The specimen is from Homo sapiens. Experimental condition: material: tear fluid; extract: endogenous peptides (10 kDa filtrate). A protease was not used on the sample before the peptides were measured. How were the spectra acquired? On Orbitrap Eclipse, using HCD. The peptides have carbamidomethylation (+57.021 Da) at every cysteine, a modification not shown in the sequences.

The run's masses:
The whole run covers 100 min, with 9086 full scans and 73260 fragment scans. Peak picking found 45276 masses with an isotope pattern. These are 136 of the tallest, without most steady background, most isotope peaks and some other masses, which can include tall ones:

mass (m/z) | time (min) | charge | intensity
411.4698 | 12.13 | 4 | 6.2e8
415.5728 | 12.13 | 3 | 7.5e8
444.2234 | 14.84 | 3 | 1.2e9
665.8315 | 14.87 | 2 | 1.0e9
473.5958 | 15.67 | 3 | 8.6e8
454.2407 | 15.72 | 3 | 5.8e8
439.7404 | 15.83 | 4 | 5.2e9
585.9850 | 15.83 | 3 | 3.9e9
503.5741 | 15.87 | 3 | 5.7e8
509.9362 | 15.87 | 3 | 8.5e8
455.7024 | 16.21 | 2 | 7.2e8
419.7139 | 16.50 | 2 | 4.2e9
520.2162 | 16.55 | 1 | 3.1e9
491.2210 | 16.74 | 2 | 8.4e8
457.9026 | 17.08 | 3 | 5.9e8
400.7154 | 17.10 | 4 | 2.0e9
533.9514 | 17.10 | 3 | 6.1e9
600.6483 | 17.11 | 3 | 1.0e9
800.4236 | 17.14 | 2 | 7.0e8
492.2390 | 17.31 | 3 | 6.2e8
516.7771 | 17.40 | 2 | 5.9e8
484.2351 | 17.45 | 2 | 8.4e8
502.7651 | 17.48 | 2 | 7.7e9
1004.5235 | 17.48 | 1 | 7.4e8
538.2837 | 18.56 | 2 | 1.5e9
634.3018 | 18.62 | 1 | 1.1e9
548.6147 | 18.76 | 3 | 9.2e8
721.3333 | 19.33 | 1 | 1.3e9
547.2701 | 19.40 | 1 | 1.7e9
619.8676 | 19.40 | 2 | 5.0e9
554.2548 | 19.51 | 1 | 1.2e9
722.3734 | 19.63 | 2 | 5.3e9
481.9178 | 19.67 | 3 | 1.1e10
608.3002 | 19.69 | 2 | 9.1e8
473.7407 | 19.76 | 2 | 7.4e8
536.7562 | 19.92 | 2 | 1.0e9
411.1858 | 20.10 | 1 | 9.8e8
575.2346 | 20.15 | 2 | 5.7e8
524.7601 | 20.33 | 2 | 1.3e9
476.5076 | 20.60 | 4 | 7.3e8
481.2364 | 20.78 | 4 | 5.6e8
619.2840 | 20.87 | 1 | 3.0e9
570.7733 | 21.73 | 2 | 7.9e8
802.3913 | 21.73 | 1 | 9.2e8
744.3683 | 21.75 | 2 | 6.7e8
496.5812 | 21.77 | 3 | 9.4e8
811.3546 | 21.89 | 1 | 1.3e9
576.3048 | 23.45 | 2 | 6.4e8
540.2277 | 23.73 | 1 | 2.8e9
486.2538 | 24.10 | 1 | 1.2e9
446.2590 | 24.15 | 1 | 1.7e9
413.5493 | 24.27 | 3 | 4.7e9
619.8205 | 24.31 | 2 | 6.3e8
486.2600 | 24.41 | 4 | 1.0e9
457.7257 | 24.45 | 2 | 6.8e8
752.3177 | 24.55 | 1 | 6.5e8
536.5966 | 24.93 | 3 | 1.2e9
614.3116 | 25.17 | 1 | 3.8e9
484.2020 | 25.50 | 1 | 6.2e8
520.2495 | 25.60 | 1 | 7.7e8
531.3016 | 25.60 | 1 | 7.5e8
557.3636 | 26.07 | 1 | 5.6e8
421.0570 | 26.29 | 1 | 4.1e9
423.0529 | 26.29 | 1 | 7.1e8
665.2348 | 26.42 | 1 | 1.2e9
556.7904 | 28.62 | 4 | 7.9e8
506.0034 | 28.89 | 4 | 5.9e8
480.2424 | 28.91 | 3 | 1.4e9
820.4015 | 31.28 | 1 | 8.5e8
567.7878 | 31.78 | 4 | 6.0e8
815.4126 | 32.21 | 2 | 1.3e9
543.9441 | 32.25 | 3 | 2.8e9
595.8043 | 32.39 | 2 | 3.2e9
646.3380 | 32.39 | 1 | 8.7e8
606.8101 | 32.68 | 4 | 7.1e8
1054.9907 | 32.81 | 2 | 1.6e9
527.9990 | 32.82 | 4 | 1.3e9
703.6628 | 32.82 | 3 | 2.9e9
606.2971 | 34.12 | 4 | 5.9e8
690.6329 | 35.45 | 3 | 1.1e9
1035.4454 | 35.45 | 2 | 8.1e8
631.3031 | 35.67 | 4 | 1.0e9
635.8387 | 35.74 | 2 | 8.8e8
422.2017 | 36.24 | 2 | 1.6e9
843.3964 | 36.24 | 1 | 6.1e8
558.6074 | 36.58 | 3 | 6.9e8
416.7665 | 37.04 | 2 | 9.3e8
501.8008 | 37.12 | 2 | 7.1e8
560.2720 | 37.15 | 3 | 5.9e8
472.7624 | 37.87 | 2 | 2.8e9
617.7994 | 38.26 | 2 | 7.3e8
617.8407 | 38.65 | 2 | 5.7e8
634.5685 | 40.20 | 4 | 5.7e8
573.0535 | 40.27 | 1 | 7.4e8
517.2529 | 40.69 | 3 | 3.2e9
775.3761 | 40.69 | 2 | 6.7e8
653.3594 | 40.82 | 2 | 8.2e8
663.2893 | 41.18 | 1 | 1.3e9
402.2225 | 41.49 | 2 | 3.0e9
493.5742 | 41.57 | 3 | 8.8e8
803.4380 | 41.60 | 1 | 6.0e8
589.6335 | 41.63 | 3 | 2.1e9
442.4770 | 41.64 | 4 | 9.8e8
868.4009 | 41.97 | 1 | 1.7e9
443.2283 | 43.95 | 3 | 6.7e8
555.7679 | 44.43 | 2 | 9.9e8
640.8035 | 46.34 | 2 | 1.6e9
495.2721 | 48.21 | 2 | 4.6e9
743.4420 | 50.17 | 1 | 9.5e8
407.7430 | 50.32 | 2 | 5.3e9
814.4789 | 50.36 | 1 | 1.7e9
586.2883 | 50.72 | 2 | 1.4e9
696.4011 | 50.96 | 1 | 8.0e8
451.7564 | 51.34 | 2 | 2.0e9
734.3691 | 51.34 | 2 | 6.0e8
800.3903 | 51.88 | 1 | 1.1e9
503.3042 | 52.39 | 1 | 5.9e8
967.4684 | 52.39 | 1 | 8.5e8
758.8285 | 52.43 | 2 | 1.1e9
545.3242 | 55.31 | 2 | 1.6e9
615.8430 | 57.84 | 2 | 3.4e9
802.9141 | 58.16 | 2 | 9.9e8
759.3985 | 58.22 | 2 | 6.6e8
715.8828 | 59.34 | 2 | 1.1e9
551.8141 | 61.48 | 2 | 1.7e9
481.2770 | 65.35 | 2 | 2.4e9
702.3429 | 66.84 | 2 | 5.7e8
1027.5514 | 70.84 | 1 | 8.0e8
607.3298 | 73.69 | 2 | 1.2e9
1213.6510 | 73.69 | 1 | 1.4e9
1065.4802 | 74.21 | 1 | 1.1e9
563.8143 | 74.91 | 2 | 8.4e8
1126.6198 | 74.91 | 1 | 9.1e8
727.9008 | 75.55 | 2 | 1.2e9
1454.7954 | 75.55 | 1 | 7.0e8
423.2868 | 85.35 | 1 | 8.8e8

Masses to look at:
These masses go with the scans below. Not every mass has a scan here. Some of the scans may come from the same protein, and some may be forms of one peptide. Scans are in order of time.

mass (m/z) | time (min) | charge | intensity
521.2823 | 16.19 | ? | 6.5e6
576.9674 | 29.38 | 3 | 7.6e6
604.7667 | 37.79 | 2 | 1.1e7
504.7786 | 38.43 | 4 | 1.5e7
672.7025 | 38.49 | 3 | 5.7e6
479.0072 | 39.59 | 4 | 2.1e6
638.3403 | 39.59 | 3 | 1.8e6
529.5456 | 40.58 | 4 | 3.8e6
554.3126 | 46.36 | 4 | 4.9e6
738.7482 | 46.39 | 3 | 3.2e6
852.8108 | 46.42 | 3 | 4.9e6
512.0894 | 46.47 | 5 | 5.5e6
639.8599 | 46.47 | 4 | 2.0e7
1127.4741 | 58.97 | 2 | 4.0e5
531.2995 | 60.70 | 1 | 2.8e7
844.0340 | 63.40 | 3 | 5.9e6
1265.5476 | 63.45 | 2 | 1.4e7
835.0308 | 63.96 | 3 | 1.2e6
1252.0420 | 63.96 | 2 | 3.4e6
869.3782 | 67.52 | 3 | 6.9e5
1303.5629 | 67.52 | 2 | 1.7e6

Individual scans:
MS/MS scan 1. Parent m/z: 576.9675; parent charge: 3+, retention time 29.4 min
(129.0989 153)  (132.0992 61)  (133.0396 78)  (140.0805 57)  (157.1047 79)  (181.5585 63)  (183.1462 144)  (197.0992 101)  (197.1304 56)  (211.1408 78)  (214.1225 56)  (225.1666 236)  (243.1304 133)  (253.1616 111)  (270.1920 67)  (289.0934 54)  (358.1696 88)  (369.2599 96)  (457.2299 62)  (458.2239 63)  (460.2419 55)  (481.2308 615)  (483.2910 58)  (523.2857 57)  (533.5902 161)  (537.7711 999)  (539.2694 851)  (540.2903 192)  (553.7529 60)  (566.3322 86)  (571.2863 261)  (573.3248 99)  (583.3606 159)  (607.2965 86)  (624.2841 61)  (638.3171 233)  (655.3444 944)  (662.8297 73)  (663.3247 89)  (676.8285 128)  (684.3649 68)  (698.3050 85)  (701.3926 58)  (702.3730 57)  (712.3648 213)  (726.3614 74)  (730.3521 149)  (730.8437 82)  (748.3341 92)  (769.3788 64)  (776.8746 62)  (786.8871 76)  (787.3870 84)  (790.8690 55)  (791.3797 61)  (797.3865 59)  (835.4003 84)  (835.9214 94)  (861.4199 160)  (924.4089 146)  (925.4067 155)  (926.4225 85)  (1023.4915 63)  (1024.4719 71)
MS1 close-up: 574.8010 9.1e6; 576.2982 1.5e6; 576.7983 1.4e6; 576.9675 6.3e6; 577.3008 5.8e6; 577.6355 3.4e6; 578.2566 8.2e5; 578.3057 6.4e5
Rank 1: RLVNGDGRCQGRVEI
Certainty: 0.99
Protein: Scavenger receptor cysteine-rich domain-containing protein DMBT1 (DMBT1, Q9UGM3)
Peak assignments:
132.0992 → y1
573.3248 → y5
701.3926 → y6
861.4199 → y7
537.7711 → y9(2+)
730.3521 → y13(2+)
786.8871 → y14(2+)
270.1920 → b2
369.2599 → b3
483.2910 → b4
655.3444 → b6
712.3648 → b7
607.2965 → b11(2+)
243.1304 → y2-H2O
684.3649 → y6-NH3
253.1616 → b2-NH3
523.2857 → b5-NH3
638.3171 → b6-NH3
676.8285 → b12-NH3(2+)
726.3614 → b13-NH3(2+)
790.8690 → b14-NH3(2+)
571.2863 → p-NH3(3+)
289.0934 → int CQ
787.3870 → y14(2+) iso1

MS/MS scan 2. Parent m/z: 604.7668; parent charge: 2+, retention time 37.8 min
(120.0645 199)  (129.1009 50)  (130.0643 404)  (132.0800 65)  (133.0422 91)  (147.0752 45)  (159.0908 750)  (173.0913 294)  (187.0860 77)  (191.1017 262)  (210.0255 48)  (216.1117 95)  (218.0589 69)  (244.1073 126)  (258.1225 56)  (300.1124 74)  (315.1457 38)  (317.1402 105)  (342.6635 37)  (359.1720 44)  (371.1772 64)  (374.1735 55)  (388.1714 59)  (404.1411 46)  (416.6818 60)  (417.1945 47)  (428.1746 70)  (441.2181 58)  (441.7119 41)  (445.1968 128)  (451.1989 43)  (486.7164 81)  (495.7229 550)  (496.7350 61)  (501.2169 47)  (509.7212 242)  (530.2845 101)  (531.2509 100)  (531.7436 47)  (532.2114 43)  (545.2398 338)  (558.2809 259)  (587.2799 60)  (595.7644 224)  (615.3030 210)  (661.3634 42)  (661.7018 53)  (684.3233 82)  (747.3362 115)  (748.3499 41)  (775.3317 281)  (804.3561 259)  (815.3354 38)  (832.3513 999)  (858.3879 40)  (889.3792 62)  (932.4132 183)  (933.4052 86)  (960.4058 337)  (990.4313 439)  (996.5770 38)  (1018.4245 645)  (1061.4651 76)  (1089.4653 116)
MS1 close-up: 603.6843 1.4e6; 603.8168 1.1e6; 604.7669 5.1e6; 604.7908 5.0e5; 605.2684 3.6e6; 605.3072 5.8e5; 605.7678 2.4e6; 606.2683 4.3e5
Rank 1: CRQLGCGWAT
Certainty: 0.99
Protein: Scavenger receptor cysteine-rich domain-containing protein DMBT1 (DMBT1, Q9UGM3)
Peak assignments:
120.0645 → y1
191.1017 → y2
317.1402 → b2
445.1968 → b3
558.2809 → b4
615.3030 → b5
775.3317 → b6
388.1714 → b6(2+)
832.3513 → b7
416.6818 → b7(2+)
1018.4245 → b8
509.7212 → b8(2+)
1089.4653 → b9
545.2398 → b9(2+)
173.0913 → y2-H2O
359.1720 → y3-H2O
300.1124 → b2-NH3
428.1746 → b3-NH3
815.3354 → b7-NH3
501.2169 → b8-NH3(2+)
133.0422 → a1
417.1945 → a3
530.2845 → a4
747.3362 → a6
804.3561 → a7
990.4313 → a8
595.7644 → p-H2O(2+)
216.1117 → int GW-CO
218.0589 → int GC
244.1073 → int GW
258.1225 → int WA
315.1457 → int GWA
404.1411 → int CGW
159.0908 → imm. W

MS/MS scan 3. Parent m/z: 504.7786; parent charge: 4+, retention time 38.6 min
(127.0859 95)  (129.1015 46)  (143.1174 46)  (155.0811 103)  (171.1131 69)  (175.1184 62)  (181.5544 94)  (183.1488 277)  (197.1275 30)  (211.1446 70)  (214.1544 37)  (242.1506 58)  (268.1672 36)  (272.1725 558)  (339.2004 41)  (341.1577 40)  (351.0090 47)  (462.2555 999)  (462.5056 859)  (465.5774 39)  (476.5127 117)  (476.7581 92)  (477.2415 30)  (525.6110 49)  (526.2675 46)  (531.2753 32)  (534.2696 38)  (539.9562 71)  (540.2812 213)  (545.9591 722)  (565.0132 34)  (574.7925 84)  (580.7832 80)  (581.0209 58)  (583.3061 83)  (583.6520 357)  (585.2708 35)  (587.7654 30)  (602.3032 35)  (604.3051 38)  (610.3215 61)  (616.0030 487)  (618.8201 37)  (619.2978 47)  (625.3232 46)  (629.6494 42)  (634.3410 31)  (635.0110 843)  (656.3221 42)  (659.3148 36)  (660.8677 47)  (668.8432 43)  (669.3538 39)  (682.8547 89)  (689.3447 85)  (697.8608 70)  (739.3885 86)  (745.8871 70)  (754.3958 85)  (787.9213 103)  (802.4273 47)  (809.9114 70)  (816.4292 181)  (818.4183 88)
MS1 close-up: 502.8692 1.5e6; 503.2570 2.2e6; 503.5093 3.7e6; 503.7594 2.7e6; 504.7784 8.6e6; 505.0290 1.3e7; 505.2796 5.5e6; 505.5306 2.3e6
Rank 1: LGPIQLQTPPRREEEPR
Certainty: 0.99
Protein: Scavenger receptor cysteine-rich domain-containing protein DMBT1 (DMBT1, Q9UGM3)
Peak assignments:
175.1184 → y1
272.1725 → y2
583.3061 → y9(2+)
697.8608 → y11(2+)
465.5774 → y11(3+)
754.3958 → y12(2+)
545.9591 → y13(3+)
583.6520 → y14(3+)
616.0030 → y15(3+)
462.2555 → y15(4+)
635.0110 → y16(3+)
476.5127 → y16(4+)
171.1131 → b2
268.1672 → b3
526.2675 → y8-NH3(2+)
574.7925 → y9-NH3(2+)
625.3232 → y10-NH3(2+)
689.3447 → y11-NH3(2+)
745.8871 → y12-NH3(2+)
809.9114 → y13-NH3(2+)
143.1174 → a2
127.0859 → int GP-CO
155.0811 → int GP
183.1488 → int PI-CO
211.1446 → int PI
214.1544 → int IQ-CO
242.1506 → int IQ
339.2004 → int PIQ
462.5056 → y15(4+) iso1

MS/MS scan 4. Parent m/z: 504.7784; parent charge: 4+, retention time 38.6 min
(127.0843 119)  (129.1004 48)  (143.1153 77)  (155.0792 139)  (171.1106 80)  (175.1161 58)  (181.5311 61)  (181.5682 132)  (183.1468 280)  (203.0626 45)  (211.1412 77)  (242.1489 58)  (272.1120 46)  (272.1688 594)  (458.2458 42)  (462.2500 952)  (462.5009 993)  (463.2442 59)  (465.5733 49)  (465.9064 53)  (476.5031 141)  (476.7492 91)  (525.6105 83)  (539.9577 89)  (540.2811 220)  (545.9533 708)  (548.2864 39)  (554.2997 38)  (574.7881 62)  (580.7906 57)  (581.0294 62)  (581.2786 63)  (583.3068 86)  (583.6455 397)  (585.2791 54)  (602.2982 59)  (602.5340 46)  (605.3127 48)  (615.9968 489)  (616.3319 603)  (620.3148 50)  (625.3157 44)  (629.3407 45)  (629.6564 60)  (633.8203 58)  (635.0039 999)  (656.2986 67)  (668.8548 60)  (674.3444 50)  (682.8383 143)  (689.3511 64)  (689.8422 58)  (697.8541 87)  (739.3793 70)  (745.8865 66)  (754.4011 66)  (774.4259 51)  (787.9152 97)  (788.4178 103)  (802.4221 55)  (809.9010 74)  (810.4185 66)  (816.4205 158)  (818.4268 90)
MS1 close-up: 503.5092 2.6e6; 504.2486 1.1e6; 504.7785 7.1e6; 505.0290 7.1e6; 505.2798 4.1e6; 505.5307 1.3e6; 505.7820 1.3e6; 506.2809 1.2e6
Same precursor as scan 3 and at about the same time. Shared peaks include scan 3's y11(3+), y12(2+), y13(3+), y14(3+), y15(3+), y15(4+), y16(3+) and y16(4+).
Rank 1: LGPIQLQTPPRREEEPR
Certainty: 0.99
Protein: Scavenger receptor cysteine-rich domain-containing protein DMBT1 (DMBT1, Q9UGM3)
Peak assignments:
175.1161 → y1
272.1688 → y2
583.3068 → y9(2+)
633.8203 → y10(2+)
697.8541 → y11(2+)
465.5733 → y11(3+)
754.4011 → y12(2+)
818.4268 → y13(2+)
545.9533 → y13(3+)
583.6455 → y14(3+)
615.9968 → y15(3+)
462.2500 → y15(4+)
635.0039 → y16(3+)
476.5031 → y16(4+)
171.1106 → b2
574.7881 → y9-NH3(2+)
625.3157 → y10-NH3(2+)
689.3511 → y11-NH3(2+)
745.8865 → y12-NH3(2+)
809.9010 → y13-NH3(2+)
143.1153 → a2
127.0843 → int GP-CO
155.0792 → int GP
183.1468 → int PI-CO
211.1412 → int PI
242.1489 → int IQ
462.5009 → y15(4+) iso1
465.9064 → y11(3+) iso1
476.7492 → y16(4+) iso1
616.3319 → y15(3+) iso1

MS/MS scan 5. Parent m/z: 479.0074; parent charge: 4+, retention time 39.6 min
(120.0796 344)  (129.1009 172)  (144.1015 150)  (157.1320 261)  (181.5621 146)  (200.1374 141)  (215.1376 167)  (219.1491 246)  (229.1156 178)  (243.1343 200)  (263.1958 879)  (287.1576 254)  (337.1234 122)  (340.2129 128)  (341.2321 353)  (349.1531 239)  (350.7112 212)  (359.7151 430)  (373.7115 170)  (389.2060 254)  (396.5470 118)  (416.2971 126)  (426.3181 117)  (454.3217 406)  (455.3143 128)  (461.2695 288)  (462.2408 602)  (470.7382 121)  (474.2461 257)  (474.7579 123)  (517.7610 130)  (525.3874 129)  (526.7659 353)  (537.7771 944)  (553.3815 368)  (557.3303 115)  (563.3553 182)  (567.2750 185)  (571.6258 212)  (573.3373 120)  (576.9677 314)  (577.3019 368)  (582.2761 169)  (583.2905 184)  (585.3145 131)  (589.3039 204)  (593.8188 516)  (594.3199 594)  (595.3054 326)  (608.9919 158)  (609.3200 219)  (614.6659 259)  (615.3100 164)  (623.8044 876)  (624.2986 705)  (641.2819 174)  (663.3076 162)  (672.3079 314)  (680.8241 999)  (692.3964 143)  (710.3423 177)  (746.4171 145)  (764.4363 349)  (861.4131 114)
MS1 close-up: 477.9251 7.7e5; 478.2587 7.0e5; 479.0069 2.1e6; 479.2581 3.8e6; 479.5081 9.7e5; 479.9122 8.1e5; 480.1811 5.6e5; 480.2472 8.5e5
Against scan 1, the neutral mass is about 184.12 Da heavier. Recurring here: scan 1's y5, y7 and y9(2+). Shifted by that mass: that scan's b2 to 454.3217 (b4 here), b3 to 553.3815 (b5 here).
Rank 1: ALRLVNGDGRCQGRVEI
Certainty: 0.99
Protein: Scavenger receptor cysteine-rich domain-containing protein DMBT1 (DMBT1, Q9UGM3)
Peak assignments:
573.3373 → y5
861.4131 → y7
537.7771 → y9(2+)
623.8044 → y11(2+)
680.8241 → y12(2+)
576.9677 → y15(3+)
614.6659 → y16(3+)
341.2321 → b3
454.3217 → b4
553.3815 → b5
243.1343 → y2-H2O
672.3079 → y12-NH3(2+)
219.1491 → b4-NH3(2+)
157.1320 → a2
426.3181 → a4
525.3874 → a5
474.7579 → p-NH3(4+)
577.3019 → y15(3+) iso1

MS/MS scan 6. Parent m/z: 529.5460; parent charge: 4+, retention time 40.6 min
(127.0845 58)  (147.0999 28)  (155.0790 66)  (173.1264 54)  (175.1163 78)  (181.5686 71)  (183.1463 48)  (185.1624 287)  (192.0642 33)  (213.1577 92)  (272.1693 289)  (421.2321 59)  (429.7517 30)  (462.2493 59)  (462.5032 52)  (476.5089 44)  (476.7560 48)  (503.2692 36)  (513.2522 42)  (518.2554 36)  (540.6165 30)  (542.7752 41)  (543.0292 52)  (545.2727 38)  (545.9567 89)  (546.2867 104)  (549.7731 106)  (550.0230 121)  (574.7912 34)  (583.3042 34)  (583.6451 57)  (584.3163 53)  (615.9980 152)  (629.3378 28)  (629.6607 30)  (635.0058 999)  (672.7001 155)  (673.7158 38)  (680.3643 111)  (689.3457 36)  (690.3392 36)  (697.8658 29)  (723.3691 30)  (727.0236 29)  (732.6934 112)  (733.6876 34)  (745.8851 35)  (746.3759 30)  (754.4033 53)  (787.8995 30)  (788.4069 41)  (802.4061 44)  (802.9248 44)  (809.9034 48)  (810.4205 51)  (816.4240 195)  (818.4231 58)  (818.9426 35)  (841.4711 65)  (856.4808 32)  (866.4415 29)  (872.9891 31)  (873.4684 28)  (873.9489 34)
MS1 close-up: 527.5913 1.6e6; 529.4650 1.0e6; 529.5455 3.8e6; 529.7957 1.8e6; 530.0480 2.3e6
Compared with scan 3, this peptide measures about 99.07 Da heavier. Recurring here: scan 3's y11(2+), y12(2+), y13(3+), y14(3+), y15(3+), y15(4+), y16(3+) and y16(4+).
Rank 1: VLGPIQLQTPPRREEEPR
Certainty: 0.99
Protein: Scavenger receptor cysteine-rich domain-containing protein DMBT1 (DMBT1, Q9UGM3)
Peak assignments:
175.1163 → y1
272.1693 → y2
583.3042 → y9(2+)
697.8658 → y11(2+)
754.4033 → y12(2+)
503.2692 → y12(3+)
818.4231 → y13(2+)
545.9567 → y13(3+)
583.6451 → y14(3+)
615.9980 → y15(3+)
462.2493 → y15(4+)
635.0058 → y16(3+)
476.5089 → y16(4+)
672.7001 → y17(3+)
213.1577 → b2
574.7912 → y9-NH3(2+)
689.3457 → y11-NH3(2+)
745.8851 → y12-NH3(2+)
809.9034 → y13-NH3(2+)
866.4415 → y14-NH3(2+)
185.1624 → a2
127.0845 → int GP-CO
155.0790 → int GP
462.5032 → y15(4+) iso1
476.7560 → y16(4+) iso1
546.2867 → y13(3+) iso1

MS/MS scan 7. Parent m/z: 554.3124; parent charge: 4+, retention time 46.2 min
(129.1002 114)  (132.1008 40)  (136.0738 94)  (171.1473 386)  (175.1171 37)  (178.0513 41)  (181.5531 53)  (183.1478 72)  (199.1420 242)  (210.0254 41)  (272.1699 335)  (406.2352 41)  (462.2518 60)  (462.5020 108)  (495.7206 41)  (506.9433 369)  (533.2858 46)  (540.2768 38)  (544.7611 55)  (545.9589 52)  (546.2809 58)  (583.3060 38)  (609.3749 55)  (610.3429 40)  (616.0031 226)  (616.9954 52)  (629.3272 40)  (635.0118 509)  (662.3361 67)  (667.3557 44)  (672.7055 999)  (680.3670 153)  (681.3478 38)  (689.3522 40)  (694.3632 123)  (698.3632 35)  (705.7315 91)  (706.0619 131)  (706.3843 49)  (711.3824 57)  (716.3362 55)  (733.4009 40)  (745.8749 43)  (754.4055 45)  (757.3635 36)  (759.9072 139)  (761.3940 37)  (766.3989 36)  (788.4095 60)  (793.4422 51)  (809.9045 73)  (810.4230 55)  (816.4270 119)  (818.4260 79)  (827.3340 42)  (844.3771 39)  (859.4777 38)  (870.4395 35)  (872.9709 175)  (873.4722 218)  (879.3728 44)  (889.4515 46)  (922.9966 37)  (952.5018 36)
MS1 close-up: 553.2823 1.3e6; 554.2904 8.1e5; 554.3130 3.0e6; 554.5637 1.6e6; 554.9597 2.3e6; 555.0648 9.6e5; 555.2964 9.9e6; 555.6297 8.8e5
Compared with scan 6, this peptide measures about 99.07 Da heavier. Shared peaks include scan 6's y2, y9(2+), y12(2+), y13(2+), y13(3+), y15(3+), y16(3+) and y17(3+).
Rank 1: VVLGPIQLQTPPRREEEPR
Certainty: 0.99
Protein: Scavenger receptor cysteine-rich domain-containing protein DMBT1 (DMBT1, Q9UGM3)
Peak assignments:
175.1171 → y1
272.1699 → y2
583.3060 → y9(2+)
754.4055 → y12(2+)
818.4260 → y13(2+)
545.9589 → y13(3+)
616.0031 → y15(3+)
635.0118 → y16(3+)
672.7055 → y17(3+)
705.7315 → y18(3+)
199.1420 → b2
689.3522 → y11-NH3(2+)
745.8749 → y12-NH3(2+)
809.9045 → y13-NH3(2+)
171.1473 → a2
706.0619 → y18(3+) iso1

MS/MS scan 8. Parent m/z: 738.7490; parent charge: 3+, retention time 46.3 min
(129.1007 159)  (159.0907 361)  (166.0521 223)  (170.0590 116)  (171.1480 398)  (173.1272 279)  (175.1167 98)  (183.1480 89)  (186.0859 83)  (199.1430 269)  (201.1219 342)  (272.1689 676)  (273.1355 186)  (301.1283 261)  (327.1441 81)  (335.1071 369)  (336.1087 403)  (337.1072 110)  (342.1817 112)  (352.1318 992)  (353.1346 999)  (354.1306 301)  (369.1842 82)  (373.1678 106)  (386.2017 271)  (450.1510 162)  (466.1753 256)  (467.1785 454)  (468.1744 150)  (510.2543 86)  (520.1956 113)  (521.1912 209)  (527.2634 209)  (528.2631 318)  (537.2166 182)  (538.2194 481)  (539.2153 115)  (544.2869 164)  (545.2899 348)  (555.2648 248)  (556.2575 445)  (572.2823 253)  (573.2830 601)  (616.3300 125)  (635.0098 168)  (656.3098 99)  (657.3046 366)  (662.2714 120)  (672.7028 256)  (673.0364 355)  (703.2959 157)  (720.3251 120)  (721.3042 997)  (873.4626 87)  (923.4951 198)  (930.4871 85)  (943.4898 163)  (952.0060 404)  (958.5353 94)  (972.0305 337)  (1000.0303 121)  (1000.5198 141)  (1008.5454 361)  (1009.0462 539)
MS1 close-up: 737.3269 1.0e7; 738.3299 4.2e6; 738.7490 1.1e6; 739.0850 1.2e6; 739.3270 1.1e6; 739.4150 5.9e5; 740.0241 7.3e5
Same neutral mass as scan 7, at another charge and at about the same time. Shared peaks include scan 7's b2, y1, y2 and y17(3+).
Rank 1: VVLGPIQLQTPPRREEEPR
Certainty: 0.90
Protein: Scavenger receptor cysteine-rich domain-containing protein DMBT1 (DMBT1, Q9UGM3)
Peak assignments:
175.1167 → y1
272.1689 → y2
923.4951 → y15(2+)
952.0060 → y16(2+)
1008.5454 → y17(2+)
672.7028 → y17(3+)
199.1430 → b2
972.0305 → b17(2+)
943.4898 → y16-NH3(2+)
1000.0303 → y17-NH3(2+)
171.1480 → a2
673.0364 → y17(3+) iso1
1009.0462 → y17(2+) iso1

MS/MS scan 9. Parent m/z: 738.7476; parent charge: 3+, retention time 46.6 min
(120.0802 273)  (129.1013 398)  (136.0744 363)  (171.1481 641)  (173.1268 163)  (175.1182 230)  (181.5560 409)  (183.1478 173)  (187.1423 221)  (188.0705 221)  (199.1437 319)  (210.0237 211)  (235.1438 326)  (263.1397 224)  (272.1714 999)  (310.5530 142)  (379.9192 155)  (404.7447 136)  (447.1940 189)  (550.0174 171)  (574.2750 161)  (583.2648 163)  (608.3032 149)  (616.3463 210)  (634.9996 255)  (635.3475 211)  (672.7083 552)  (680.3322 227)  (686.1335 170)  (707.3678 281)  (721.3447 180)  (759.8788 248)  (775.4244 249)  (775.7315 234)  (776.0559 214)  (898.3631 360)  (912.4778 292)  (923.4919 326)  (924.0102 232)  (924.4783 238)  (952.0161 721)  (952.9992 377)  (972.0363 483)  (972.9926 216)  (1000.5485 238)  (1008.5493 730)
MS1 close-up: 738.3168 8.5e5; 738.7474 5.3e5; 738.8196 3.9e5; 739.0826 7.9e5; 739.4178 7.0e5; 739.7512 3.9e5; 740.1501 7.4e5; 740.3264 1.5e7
The same neutral mass as scan 7, in a different charge state and at about the same time. The peaks in common include scan 7's b2, y1 and y2.
Rank 1: VVLGPIQLQTPPRREEEPR
Certainty: 0.90
Protein: Scavenger receptor cysteine-rich domain-containing protein DMBT1 (DMBT1, Q9UGM3)
Peak assignments:
175.1182 → y1
272.1714 → y2
923.4919 → y15(2+)
952.0161 → y16(2+)
1008.5493 → y17(2+)
199.1437 → b2
972.0363 → b17(2+)
171.1481 → a2

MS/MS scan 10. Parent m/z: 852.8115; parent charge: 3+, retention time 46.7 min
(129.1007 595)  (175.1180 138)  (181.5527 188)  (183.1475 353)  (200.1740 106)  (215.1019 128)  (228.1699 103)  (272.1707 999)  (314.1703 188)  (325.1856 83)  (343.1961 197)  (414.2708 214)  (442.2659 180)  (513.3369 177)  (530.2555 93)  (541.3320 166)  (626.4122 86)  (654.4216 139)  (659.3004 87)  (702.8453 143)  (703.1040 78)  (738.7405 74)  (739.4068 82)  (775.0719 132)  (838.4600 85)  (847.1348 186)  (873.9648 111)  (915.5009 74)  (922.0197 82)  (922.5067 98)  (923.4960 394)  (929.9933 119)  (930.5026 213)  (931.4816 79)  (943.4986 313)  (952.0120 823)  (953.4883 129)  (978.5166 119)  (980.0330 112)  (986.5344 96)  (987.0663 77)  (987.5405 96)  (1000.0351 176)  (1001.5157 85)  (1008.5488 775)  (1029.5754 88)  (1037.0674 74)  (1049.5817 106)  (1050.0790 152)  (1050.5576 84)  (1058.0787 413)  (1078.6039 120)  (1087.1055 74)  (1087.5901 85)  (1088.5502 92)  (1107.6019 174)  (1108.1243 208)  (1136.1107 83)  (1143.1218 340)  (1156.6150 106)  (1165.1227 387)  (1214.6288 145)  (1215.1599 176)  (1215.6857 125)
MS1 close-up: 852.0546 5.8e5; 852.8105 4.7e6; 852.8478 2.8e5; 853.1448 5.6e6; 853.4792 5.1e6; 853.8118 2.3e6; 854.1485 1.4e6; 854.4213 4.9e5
Against scan 8, this peptide measures about 342.19 Da heavier. Shared peaks include that scan's y1, y2, y15(2+), y16(2+) and y17(2+). Moved by the same mass, divided by the ion's charge: scan 8's b2 to 541.3320 (b5 here), b17(2+) to 1143.1218 (b20(2+) here).
Rank 1: KVDVVLGPIQLQTPPRREEEPR
Certainty: 0.99
Protein: Scavenger receptor cysteine-rich domain-containing protein DMBT1 (DMBT1, Q9UGM3)
Peak assignments:
175.1180 → y1
272.1707 → y2
530.2555 → y4
659.3004 → y5
923.4960 → y15(2+)
952.0120 → y16(2+)
1008.5488 → y17(2+)
1058.0787 → y18(2+)
1107.6019 → y19(2+)
1165.1227 → y20(2+)
228.1699 → b2
343.1961 → b3
442.2659 → b4
541.3320 → b5
654.4216 → b6
1078.6039 → b19(2+)
1143.1218 → b20(2+)
953.4883 → y7-H2O
1050.5576 → y8-H2O
943.4986 → y16-NH3(2+)
1000.0351 → y17-NH3(2+)
1049.5817 → y18-NH3(2+)
1156.6150 → y20-NH3(2+)
325.1856 → b3-H2O
200.1740 → a2
414.2708 → a4
513.3369 → a5
847.1348 → p-NH3(3+)
215.1019 → int VD
314.1703 → int VDV
1050.0790 → y18-NH3(2+) iso1

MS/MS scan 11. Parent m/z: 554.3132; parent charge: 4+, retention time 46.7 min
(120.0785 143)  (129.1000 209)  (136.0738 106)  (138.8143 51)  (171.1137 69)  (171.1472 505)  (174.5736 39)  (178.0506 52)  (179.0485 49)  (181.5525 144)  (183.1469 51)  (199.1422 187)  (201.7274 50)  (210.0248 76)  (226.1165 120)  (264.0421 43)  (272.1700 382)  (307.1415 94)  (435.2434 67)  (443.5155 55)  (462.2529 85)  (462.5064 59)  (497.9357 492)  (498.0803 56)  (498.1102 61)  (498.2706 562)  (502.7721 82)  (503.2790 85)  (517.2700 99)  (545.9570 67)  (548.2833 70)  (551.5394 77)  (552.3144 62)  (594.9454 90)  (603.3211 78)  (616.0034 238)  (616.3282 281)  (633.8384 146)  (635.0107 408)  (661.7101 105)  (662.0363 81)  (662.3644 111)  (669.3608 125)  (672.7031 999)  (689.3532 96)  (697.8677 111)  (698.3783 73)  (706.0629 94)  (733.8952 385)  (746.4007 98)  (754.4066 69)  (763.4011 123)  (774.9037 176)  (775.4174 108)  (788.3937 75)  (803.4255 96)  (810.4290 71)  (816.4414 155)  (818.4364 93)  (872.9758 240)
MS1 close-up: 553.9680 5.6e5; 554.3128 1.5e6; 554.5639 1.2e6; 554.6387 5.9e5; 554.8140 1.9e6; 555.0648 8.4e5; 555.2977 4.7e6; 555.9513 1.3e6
The same neutral mass as scan 8, in a different charge state and at about the same time. Shared peaks include that scan's b2, y2 and y17(3+).
Rank 1: VVLGPIQLQTPPRREEEPR
Certainty: 0.90
Protein: Scavenger receptor cysteine-rich domain-containing protein DMBT1 (DMBT1, Q9UGM3)
Peak assignments:
272.1700 → y2
633.8384 → y10(2+)
697.8677 → y11(2+)
754.4066 → y12(2+)
503.2790 → y12(3+)
818.4364 → y13(2+)
545.9570 → y13(3+)
616.0034 → y15(3+)
635.0107 → y16(3+)
672.7031 → y17(3+)
199.1422 → b2
689.3532 → y11-NH3(2+)
171.1472 → a2

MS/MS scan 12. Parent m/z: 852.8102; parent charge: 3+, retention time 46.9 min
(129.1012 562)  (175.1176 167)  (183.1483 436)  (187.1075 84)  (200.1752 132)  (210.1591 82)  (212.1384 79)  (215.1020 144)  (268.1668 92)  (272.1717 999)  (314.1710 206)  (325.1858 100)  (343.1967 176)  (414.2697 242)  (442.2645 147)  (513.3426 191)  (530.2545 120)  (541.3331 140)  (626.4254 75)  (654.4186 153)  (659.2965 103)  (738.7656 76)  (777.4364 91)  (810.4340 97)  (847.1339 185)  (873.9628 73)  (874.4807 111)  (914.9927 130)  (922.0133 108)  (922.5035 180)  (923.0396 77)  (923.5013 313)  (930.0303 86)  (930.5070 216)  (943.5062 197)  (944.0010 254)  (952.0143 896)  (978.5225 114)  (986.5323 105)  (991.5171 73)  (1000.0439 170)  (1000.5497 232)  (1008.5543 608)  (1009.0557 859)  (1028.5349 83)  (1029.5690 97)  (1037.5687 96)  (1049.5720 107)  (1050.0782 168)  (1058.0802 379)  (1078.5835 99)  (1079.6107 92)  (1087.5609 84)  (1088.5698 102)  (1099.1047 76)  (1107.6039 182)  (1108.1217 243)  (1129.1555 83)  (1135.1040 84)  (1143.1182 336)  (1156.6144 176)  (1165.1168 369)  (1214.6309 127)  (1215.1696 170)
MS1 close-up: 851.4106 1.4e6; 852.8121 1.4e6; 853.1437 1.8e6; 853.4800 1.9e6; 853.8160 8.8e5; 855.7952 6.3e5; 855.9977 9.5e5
Same precursor as scan 10 and at about the same time. The peaks in common include scan 10's y4, y5, y15(2+), y16(2+), y17(2+), y18(2+), y19(2+) and y20(2+).
Rank 1: KVDVVLGPIQLQTPPRREEEPR
Certainty: 0.90
Protein: Scavenger receptor cysteine-rich domain-containing protein DMBT1 (DMBT1, Q9UGM3)
Peak assignments:
175.1176 → y1
272.1717 → y2
530.2545 → y4
659.2965 → y5
923.5013 → y15(2+)
952.0143 → y16(2+)
1008.5543 → y17(2+)
1058.0802 → y18(2+)
1107.6039 → y19(2+)
1165.1168 → y20(2+)
343.1967 → b3
442.2645 → b4
541.3331 → b5
654.4186 → b6
1143.1182 → b20(2+)
914.9927 → y15-NH3(2+)
943.5062 → y16-NH3(2+)
1000.0439 → y17-NH3(2+)
1049.5720 → y18-NH3(2+)
1099.1047 → y19-NH3(2+)
1156.6144 → y20-NH3(2+)
210.1591 → b2-H2O
325.1858 → b3-H2O
200.1752 → a2
414.2697 → a4
626.4254 → a6
847.1339 → p-NH3(3+)
187.1075 → int VD-CO
215.1020 → int VD
268.1668 → int LGP
314.1710 → int VDV
944.0010 → y16-NH3(2+) iso1
1000.5497 → y17-NH3(2+) iso1
1009.0557 → y17(2+) iso1
1050.0782 → y18-NH3(2+) iso1

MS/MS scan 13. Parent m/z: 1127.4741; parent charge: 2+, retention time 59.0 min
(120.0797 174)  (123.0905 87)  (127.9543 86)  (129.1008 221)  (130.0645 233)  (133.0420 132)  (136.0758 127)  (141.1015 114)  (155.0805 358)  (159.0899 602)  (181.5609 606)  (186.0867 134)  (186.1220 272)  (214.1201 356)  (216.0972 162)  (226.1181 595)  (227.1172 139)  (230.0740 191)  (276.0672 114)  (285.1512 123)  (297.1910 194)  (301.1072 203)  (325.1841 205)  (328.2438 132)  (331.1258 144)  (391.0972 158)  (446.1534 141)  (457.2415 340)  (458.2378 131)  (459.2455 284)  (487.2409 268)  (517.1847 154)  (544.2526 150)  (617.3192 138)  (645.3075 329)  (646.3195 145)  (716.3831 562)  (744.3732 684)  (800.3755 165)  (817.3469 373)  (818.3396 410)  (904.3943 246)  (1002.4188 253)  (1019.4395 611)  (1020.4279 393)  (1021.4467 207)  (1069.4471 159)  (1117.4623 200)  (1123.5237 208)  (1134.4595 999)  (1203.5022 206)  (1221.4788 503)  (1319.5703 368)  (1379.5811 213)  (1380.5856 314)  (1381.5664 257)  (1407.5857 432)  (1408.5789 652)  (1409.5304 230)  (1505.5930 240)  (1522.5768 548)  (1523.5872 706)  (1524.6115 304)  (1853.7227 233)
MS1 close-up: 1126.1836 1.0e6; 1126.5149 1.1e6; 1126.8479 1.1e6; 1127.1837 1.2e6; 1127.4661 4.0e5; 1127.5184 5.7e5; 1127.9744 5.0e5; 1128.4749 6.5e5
Rank 1: RGSWGTVCDDSWDTNDANVV
Certainty: 0.99
Protein: Scavenger receptor cysteine-rich domain-containing protein DMBT1 (DMBT1, Q9UGM3)
Peak assignments:
487.2409 → b4
544.2526 → b5
645.3075 → b6
744.3732 → b7
904.3943 → b8
1019.4395 → b9
1134.4595 → b10
1221.4788 → b11
1407.5857 → b12
1522.5768 → b13
1002.4188 → b9-NH3
1203.5022 → b11-H2O
1505.5930 → b13-NH3
459.2455 → a4
716.3831 → a7
331.1258 → int DTN
133.0420 → imm. C(cam)
159.0899 → imm. W
1408.5789 → b12 iso1
1523.5872 → b13 iso1

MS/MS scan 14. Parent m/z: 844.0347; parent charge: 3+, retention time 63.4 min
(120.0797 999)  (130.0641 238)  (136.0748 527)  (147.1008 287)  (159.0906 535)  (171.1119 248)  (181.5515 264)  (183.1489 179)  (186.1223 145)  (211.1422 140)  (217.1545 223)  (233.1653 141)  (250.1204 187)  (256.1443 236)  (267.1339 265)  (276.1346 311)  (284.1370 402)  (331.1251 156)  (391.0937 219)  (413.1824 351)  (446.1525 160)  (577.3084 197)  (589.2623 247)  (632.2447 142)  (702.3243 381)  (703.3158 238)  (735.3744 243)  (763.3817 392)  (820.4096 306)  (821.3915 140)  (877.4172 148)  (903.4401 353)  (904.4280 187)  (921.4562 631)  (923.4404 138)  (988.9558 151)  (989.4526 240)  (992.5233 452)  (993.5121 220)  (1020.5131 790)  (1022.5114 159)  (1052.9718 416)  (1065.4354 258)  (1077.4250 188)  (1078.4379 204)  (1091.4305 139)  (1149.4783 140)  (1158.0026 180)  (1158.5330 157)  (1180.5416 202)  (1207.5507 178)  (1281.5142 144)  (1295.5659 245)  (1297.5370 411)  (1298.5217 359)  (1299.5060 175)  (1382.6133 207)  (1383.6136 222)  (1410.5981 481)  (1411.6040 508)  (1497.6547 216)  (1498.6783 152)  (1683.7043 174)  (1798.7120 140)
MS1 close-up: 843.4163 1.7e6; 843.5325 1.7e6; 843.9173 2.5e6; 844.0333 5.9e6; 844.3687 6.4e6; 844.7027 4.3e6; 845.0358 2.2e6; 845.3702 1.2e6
Compared with scan 13, the neutral mass is about 276.15 Da heavier. Moved by the same mass: that scan's b4 to 763.3817 (b6 here), b5 to 820.4096 (b7 here), b6 to 921.4562 (b8 here), b7 to 1020.5131 (b9 here), b8 to 1180.5416 (b10 here).
Rank 1: LYRGSWGTVCDDSWDTNDANVV
Certainty: 0.99
Protein: Scavenger receptor cysteine-rich domain-containing protein DMBT1 (DMBT1, Q9UGM3)
Peak assignments:
217.1545 → y2
577.3084 → b5
763.3817 → b6
820.4096 → b7
921.4562 → b8
1020.5131 → b9
1180.5416 → b10
1295.5659 → b11
1410.5981 → b12
1497.6547 → b13
1683.7043 → b14
1798.7120 → b15
903.4401 → b8-H2O
904.4280 → b8-NH3
1091.4305 → b19-H2O(2+)
992.5233 → a9
136.0748 → imm. Y
159.0906 → imm. W
1411.6040 → b12 iso1

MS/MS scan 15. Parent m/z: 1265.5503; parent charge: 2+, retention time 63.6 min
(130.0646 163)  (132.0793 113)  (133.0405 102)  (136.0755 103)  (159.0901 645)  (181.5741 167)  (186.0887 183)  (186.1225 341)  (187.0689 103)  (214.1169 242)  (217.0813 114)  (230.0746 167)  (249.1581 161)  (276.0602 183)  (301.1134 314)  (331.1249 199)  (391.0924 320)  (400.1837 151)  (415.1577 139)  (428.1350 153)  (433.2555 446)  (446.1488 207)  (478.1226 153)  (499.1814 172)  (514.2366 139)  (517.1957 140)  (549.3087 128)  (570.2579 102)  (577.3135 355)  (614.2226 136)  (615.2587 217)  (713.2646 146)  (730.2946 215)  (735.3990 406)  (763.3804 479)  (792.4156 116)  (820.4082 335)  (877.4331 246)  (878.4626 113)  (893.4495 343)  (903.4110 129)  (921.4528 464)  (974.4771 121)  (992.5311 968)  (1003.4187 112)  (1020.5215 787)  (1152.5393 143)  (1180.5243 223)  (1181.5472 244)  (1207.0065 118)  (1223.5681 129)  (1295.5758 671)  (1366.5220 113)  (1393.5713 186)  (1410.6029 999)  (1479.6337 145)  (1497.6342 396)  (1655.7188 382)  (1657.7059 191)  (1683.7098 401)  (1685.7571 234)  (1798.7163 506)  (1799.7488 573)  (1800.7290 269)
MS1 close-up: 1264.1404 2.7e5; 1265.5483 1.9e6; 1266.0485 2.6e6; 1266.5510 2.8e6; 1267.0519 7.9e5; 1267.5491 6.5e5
Same neutral mass as scan 14, in a different charge state and at about the same time. Shared peaks include that scan's b6, b7, b8, b9, b11, b12, b13 and b14.
Rank 1: LYRGSWGTVCDDSWDTNDANVV
Certainty: 0.99
Protein: Scavenger receptor cysteine-rich domain-containing protein DMBT1 (DMBT1, Q9UGM3)
Peak assignments:
433.2555 → b3
577.3135 → b5
763.3804 → b6
820.4082 → b7
921.4528 → b8
1020.5215 → b9
1295.5758 → b11
1410.6029 → b12
1497.6342 → b13
1683.7098 → b14
1207.0065 → b21(2+)
1393.5713 → b12-NH3
1479.6337 → b13-H2O
249.1581 → a2
549.3087 → a5
792.4156 → a7
992.5311 → a9
1655.7188 → a14
186.1225 → int NV-CO
187.0689 → int DA
214.1169 → int NV
217.0813 → int DT
230.0746 → int ND
301.1134 → int NDA
331.1249 → int DTN
391.0924 → int CDD
400.1837 → int DANV
415.1577 → int NDAN
446.1488 → int DTND
478.1226 → int CDDS
133.0405 → imm. C(cam)
136.0755 → imm. Y
159.0901 → imm. W

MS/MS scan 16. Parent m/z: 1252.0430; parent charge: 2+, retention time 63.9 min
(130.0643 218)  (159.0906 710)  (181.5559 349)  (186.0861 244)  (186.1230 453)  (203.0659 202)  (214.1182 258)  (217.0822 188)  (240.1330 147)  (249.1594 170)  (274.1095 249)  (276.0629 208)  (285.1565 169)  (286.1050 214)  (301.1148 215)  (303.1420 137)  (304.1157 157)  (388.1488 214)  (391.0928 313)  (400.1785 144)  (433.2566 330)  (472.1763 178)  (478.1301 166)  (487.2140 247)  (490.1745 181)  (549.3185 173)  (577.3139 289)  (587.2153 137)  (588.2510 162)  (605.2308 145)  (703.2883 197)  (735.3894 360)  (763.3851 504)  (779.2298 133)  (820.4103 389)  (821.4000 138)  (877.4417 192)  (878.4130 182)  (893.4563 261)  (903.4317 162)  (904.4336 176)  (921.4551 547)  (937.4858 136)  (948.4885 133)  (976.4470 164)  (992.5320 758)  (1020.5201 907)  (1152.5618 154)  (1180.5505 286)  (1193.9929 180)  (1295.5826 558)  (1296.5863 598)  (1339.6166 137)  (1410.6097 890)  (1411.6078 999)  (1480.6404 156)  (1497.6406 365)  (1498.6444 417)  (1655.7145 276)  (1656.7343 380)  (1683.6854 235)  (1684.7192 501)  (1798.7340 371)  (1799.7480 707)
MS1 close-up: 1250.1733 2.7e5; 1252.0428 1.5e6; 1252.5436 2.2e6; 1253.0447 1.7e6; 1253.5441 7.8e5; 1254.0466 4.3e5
Rank 1: LYRGSWGTVCDDSWDTSDANVV
Certainty: 0.99
Protein: Scavenger receptor cysteine-rich domain-containing protein DMBT1 (DMBT1, Q9UGM3)
Peak assignments:
1683.6854 → y15
433.2566 → b3
577.3139 → b5
763.3851 → b6
820.4103 → b7
921.4551 → b8
1020.5201 → b9
1180.5505 → b10
1295.5826 → b11
1410.6097 → b12
1497.6406 → b13
1798.7340 → b15
903.4317 → b8-H2O
904.4336 → b8-NH3
1480.6404 → b13-NH3
249.1594 → a2
735.3894 → a6
893.4563 → a8
992.5320 → a9
1152.5618 → a10
285.1565 → int ANV
286.1050 → int DTS-H2O
301.1148 → int DAN
304.1157 → int DTS
388.1488 → int SDAN
391.0928 → int CDD
159.0906 → imm. W
1296.5863 → b11 iso1
1411.6078 → b12 iso1
1498.6444 → b13 iso1
1799.7480 → b15 iso1

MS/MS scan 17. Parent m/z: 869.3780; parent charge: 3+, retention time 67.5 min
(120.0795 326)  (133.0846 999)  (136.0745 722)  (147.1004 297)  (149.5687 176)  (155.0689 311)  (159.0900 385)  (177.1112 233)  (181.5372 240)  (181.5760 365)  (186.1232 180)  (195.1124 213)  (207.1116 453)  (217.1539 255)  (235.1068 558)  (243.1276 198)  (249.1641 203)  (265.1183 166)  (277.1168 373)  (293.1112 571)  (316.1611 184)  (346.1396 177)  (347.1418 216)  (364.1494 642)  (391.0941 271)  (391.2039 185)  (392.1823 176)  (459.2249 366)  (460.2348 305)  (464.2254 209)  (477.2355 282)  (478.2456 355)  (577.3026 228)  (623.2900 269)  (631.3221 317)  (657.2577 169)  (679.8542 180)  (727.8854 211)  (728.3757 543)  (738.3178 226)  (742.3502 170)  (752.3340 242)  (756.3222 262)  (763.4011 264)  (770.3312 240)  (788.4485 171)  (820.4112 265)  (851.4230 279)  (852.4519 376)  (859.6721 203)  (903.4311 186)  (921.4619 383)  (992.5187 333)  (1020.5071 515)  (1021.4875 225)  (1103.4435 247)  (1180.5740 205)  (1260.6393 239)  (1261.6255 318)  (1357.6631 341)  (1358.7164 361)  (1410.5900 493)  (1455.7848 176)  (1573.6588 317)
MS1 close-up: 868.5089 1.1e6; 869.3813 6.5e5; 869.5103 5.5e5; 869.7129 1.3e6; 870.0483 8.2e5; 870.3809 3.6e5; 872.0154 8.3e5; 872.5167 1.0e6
Rank 1: LYRGSWGTVCDDYWDTNDANVV
Certainty: 0.90
Protein: Scavenger receptor cysteine-rich domain-containing protein DMBT1 (DMBT1, Q9UGM3)
Peak assignments:
217.1539 → y2
577.3026 → b5
763.4011 → b6
820.4112 → b7
921.4619 → b8
1020.5071 → b9
1180.5740 → b10
1410.5900 → b12
1573.6588 → b13
903.4311 → b8-H2O
249.1641 → a2
464.2254 → int YRGS
136.0745 → imm. Y
159.0900 → imm. W

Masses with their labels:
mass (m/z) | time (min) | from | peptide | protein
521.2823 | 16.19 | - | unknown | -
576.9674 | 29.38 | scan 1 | RLVNGDGRCQGRVEI | DMBT1
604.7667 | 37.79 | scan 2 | CRQLGCGWAT | DMBT1
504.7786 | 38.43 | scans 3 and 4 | LGPIQLQTPPRREEEPR | DMBT1
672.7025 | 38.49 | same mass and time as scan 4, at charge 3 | LGPIQLQTPPRREEEPR | DMBT1
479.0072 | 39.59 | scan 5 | ALRLVNGDGRCQGRVEI | DMBT1
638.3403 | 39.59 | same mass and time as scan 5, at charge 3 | ALRLVNGDGRCQGRVEI | DMBT1
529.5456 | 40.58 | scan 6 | VLGPIQLQTPPRREEEPR | DMBT1
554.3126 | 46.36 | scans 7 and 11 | VVLGPIQLQTPPRREEEPR | DMBT1
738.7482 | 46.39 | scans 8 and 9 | VVLGPIQLQTPPRREEEPR | DMBT1
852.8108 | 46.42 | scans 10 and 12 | KVDVVLGPIQLQTPPRREEEPR | DMBT1
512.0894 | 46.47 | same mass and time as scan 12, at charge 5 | KVDVVLGPIQLQTPPRREEEPR | DMBT1
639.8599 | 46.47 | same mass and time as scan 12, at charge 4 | KVDVVLGPIQLQTPPRREEEPR | DMBT1
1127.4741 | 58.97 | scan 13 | RGSWGTVCDDSWDTNDANVV | DMBT1
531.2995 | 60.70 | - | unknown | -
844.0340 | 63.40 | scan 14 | LYRGSWGTVCDDSWDTNDANVV | DMBT1
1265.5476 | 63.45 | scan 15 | LYRGSWGTVCDDSWDTNDANVV | DMBT1
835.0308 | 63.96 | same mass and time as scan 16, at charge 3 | LYRGSWGTVCDDSWDTSDANVV | DMBT1
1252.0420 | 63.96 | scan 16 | LYRGSWGTVCDDSWDTSDANVV | DMBT1
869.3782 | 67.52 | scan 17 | LYRGSWGTVCDDYWDTNDANVV | DMBT1
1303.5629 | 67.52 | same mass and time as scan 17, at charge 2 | LYRGSWGTVCDDYWDTNDANVV | DMBT1

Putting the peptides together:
- Scans 1, 2, 3, 4, 5, 6, 7, 8, 9, 10, 11, 12, 13, 14, 15, 16 and 17: 11 peptides of Scavenger receptor cysteine-rich domain-containing protein DMBT1 (DMBT1, Q9UGM3). These scans cover residues 101-139, 250-271, 379-410 and 2392-2413 of its 2413 residues.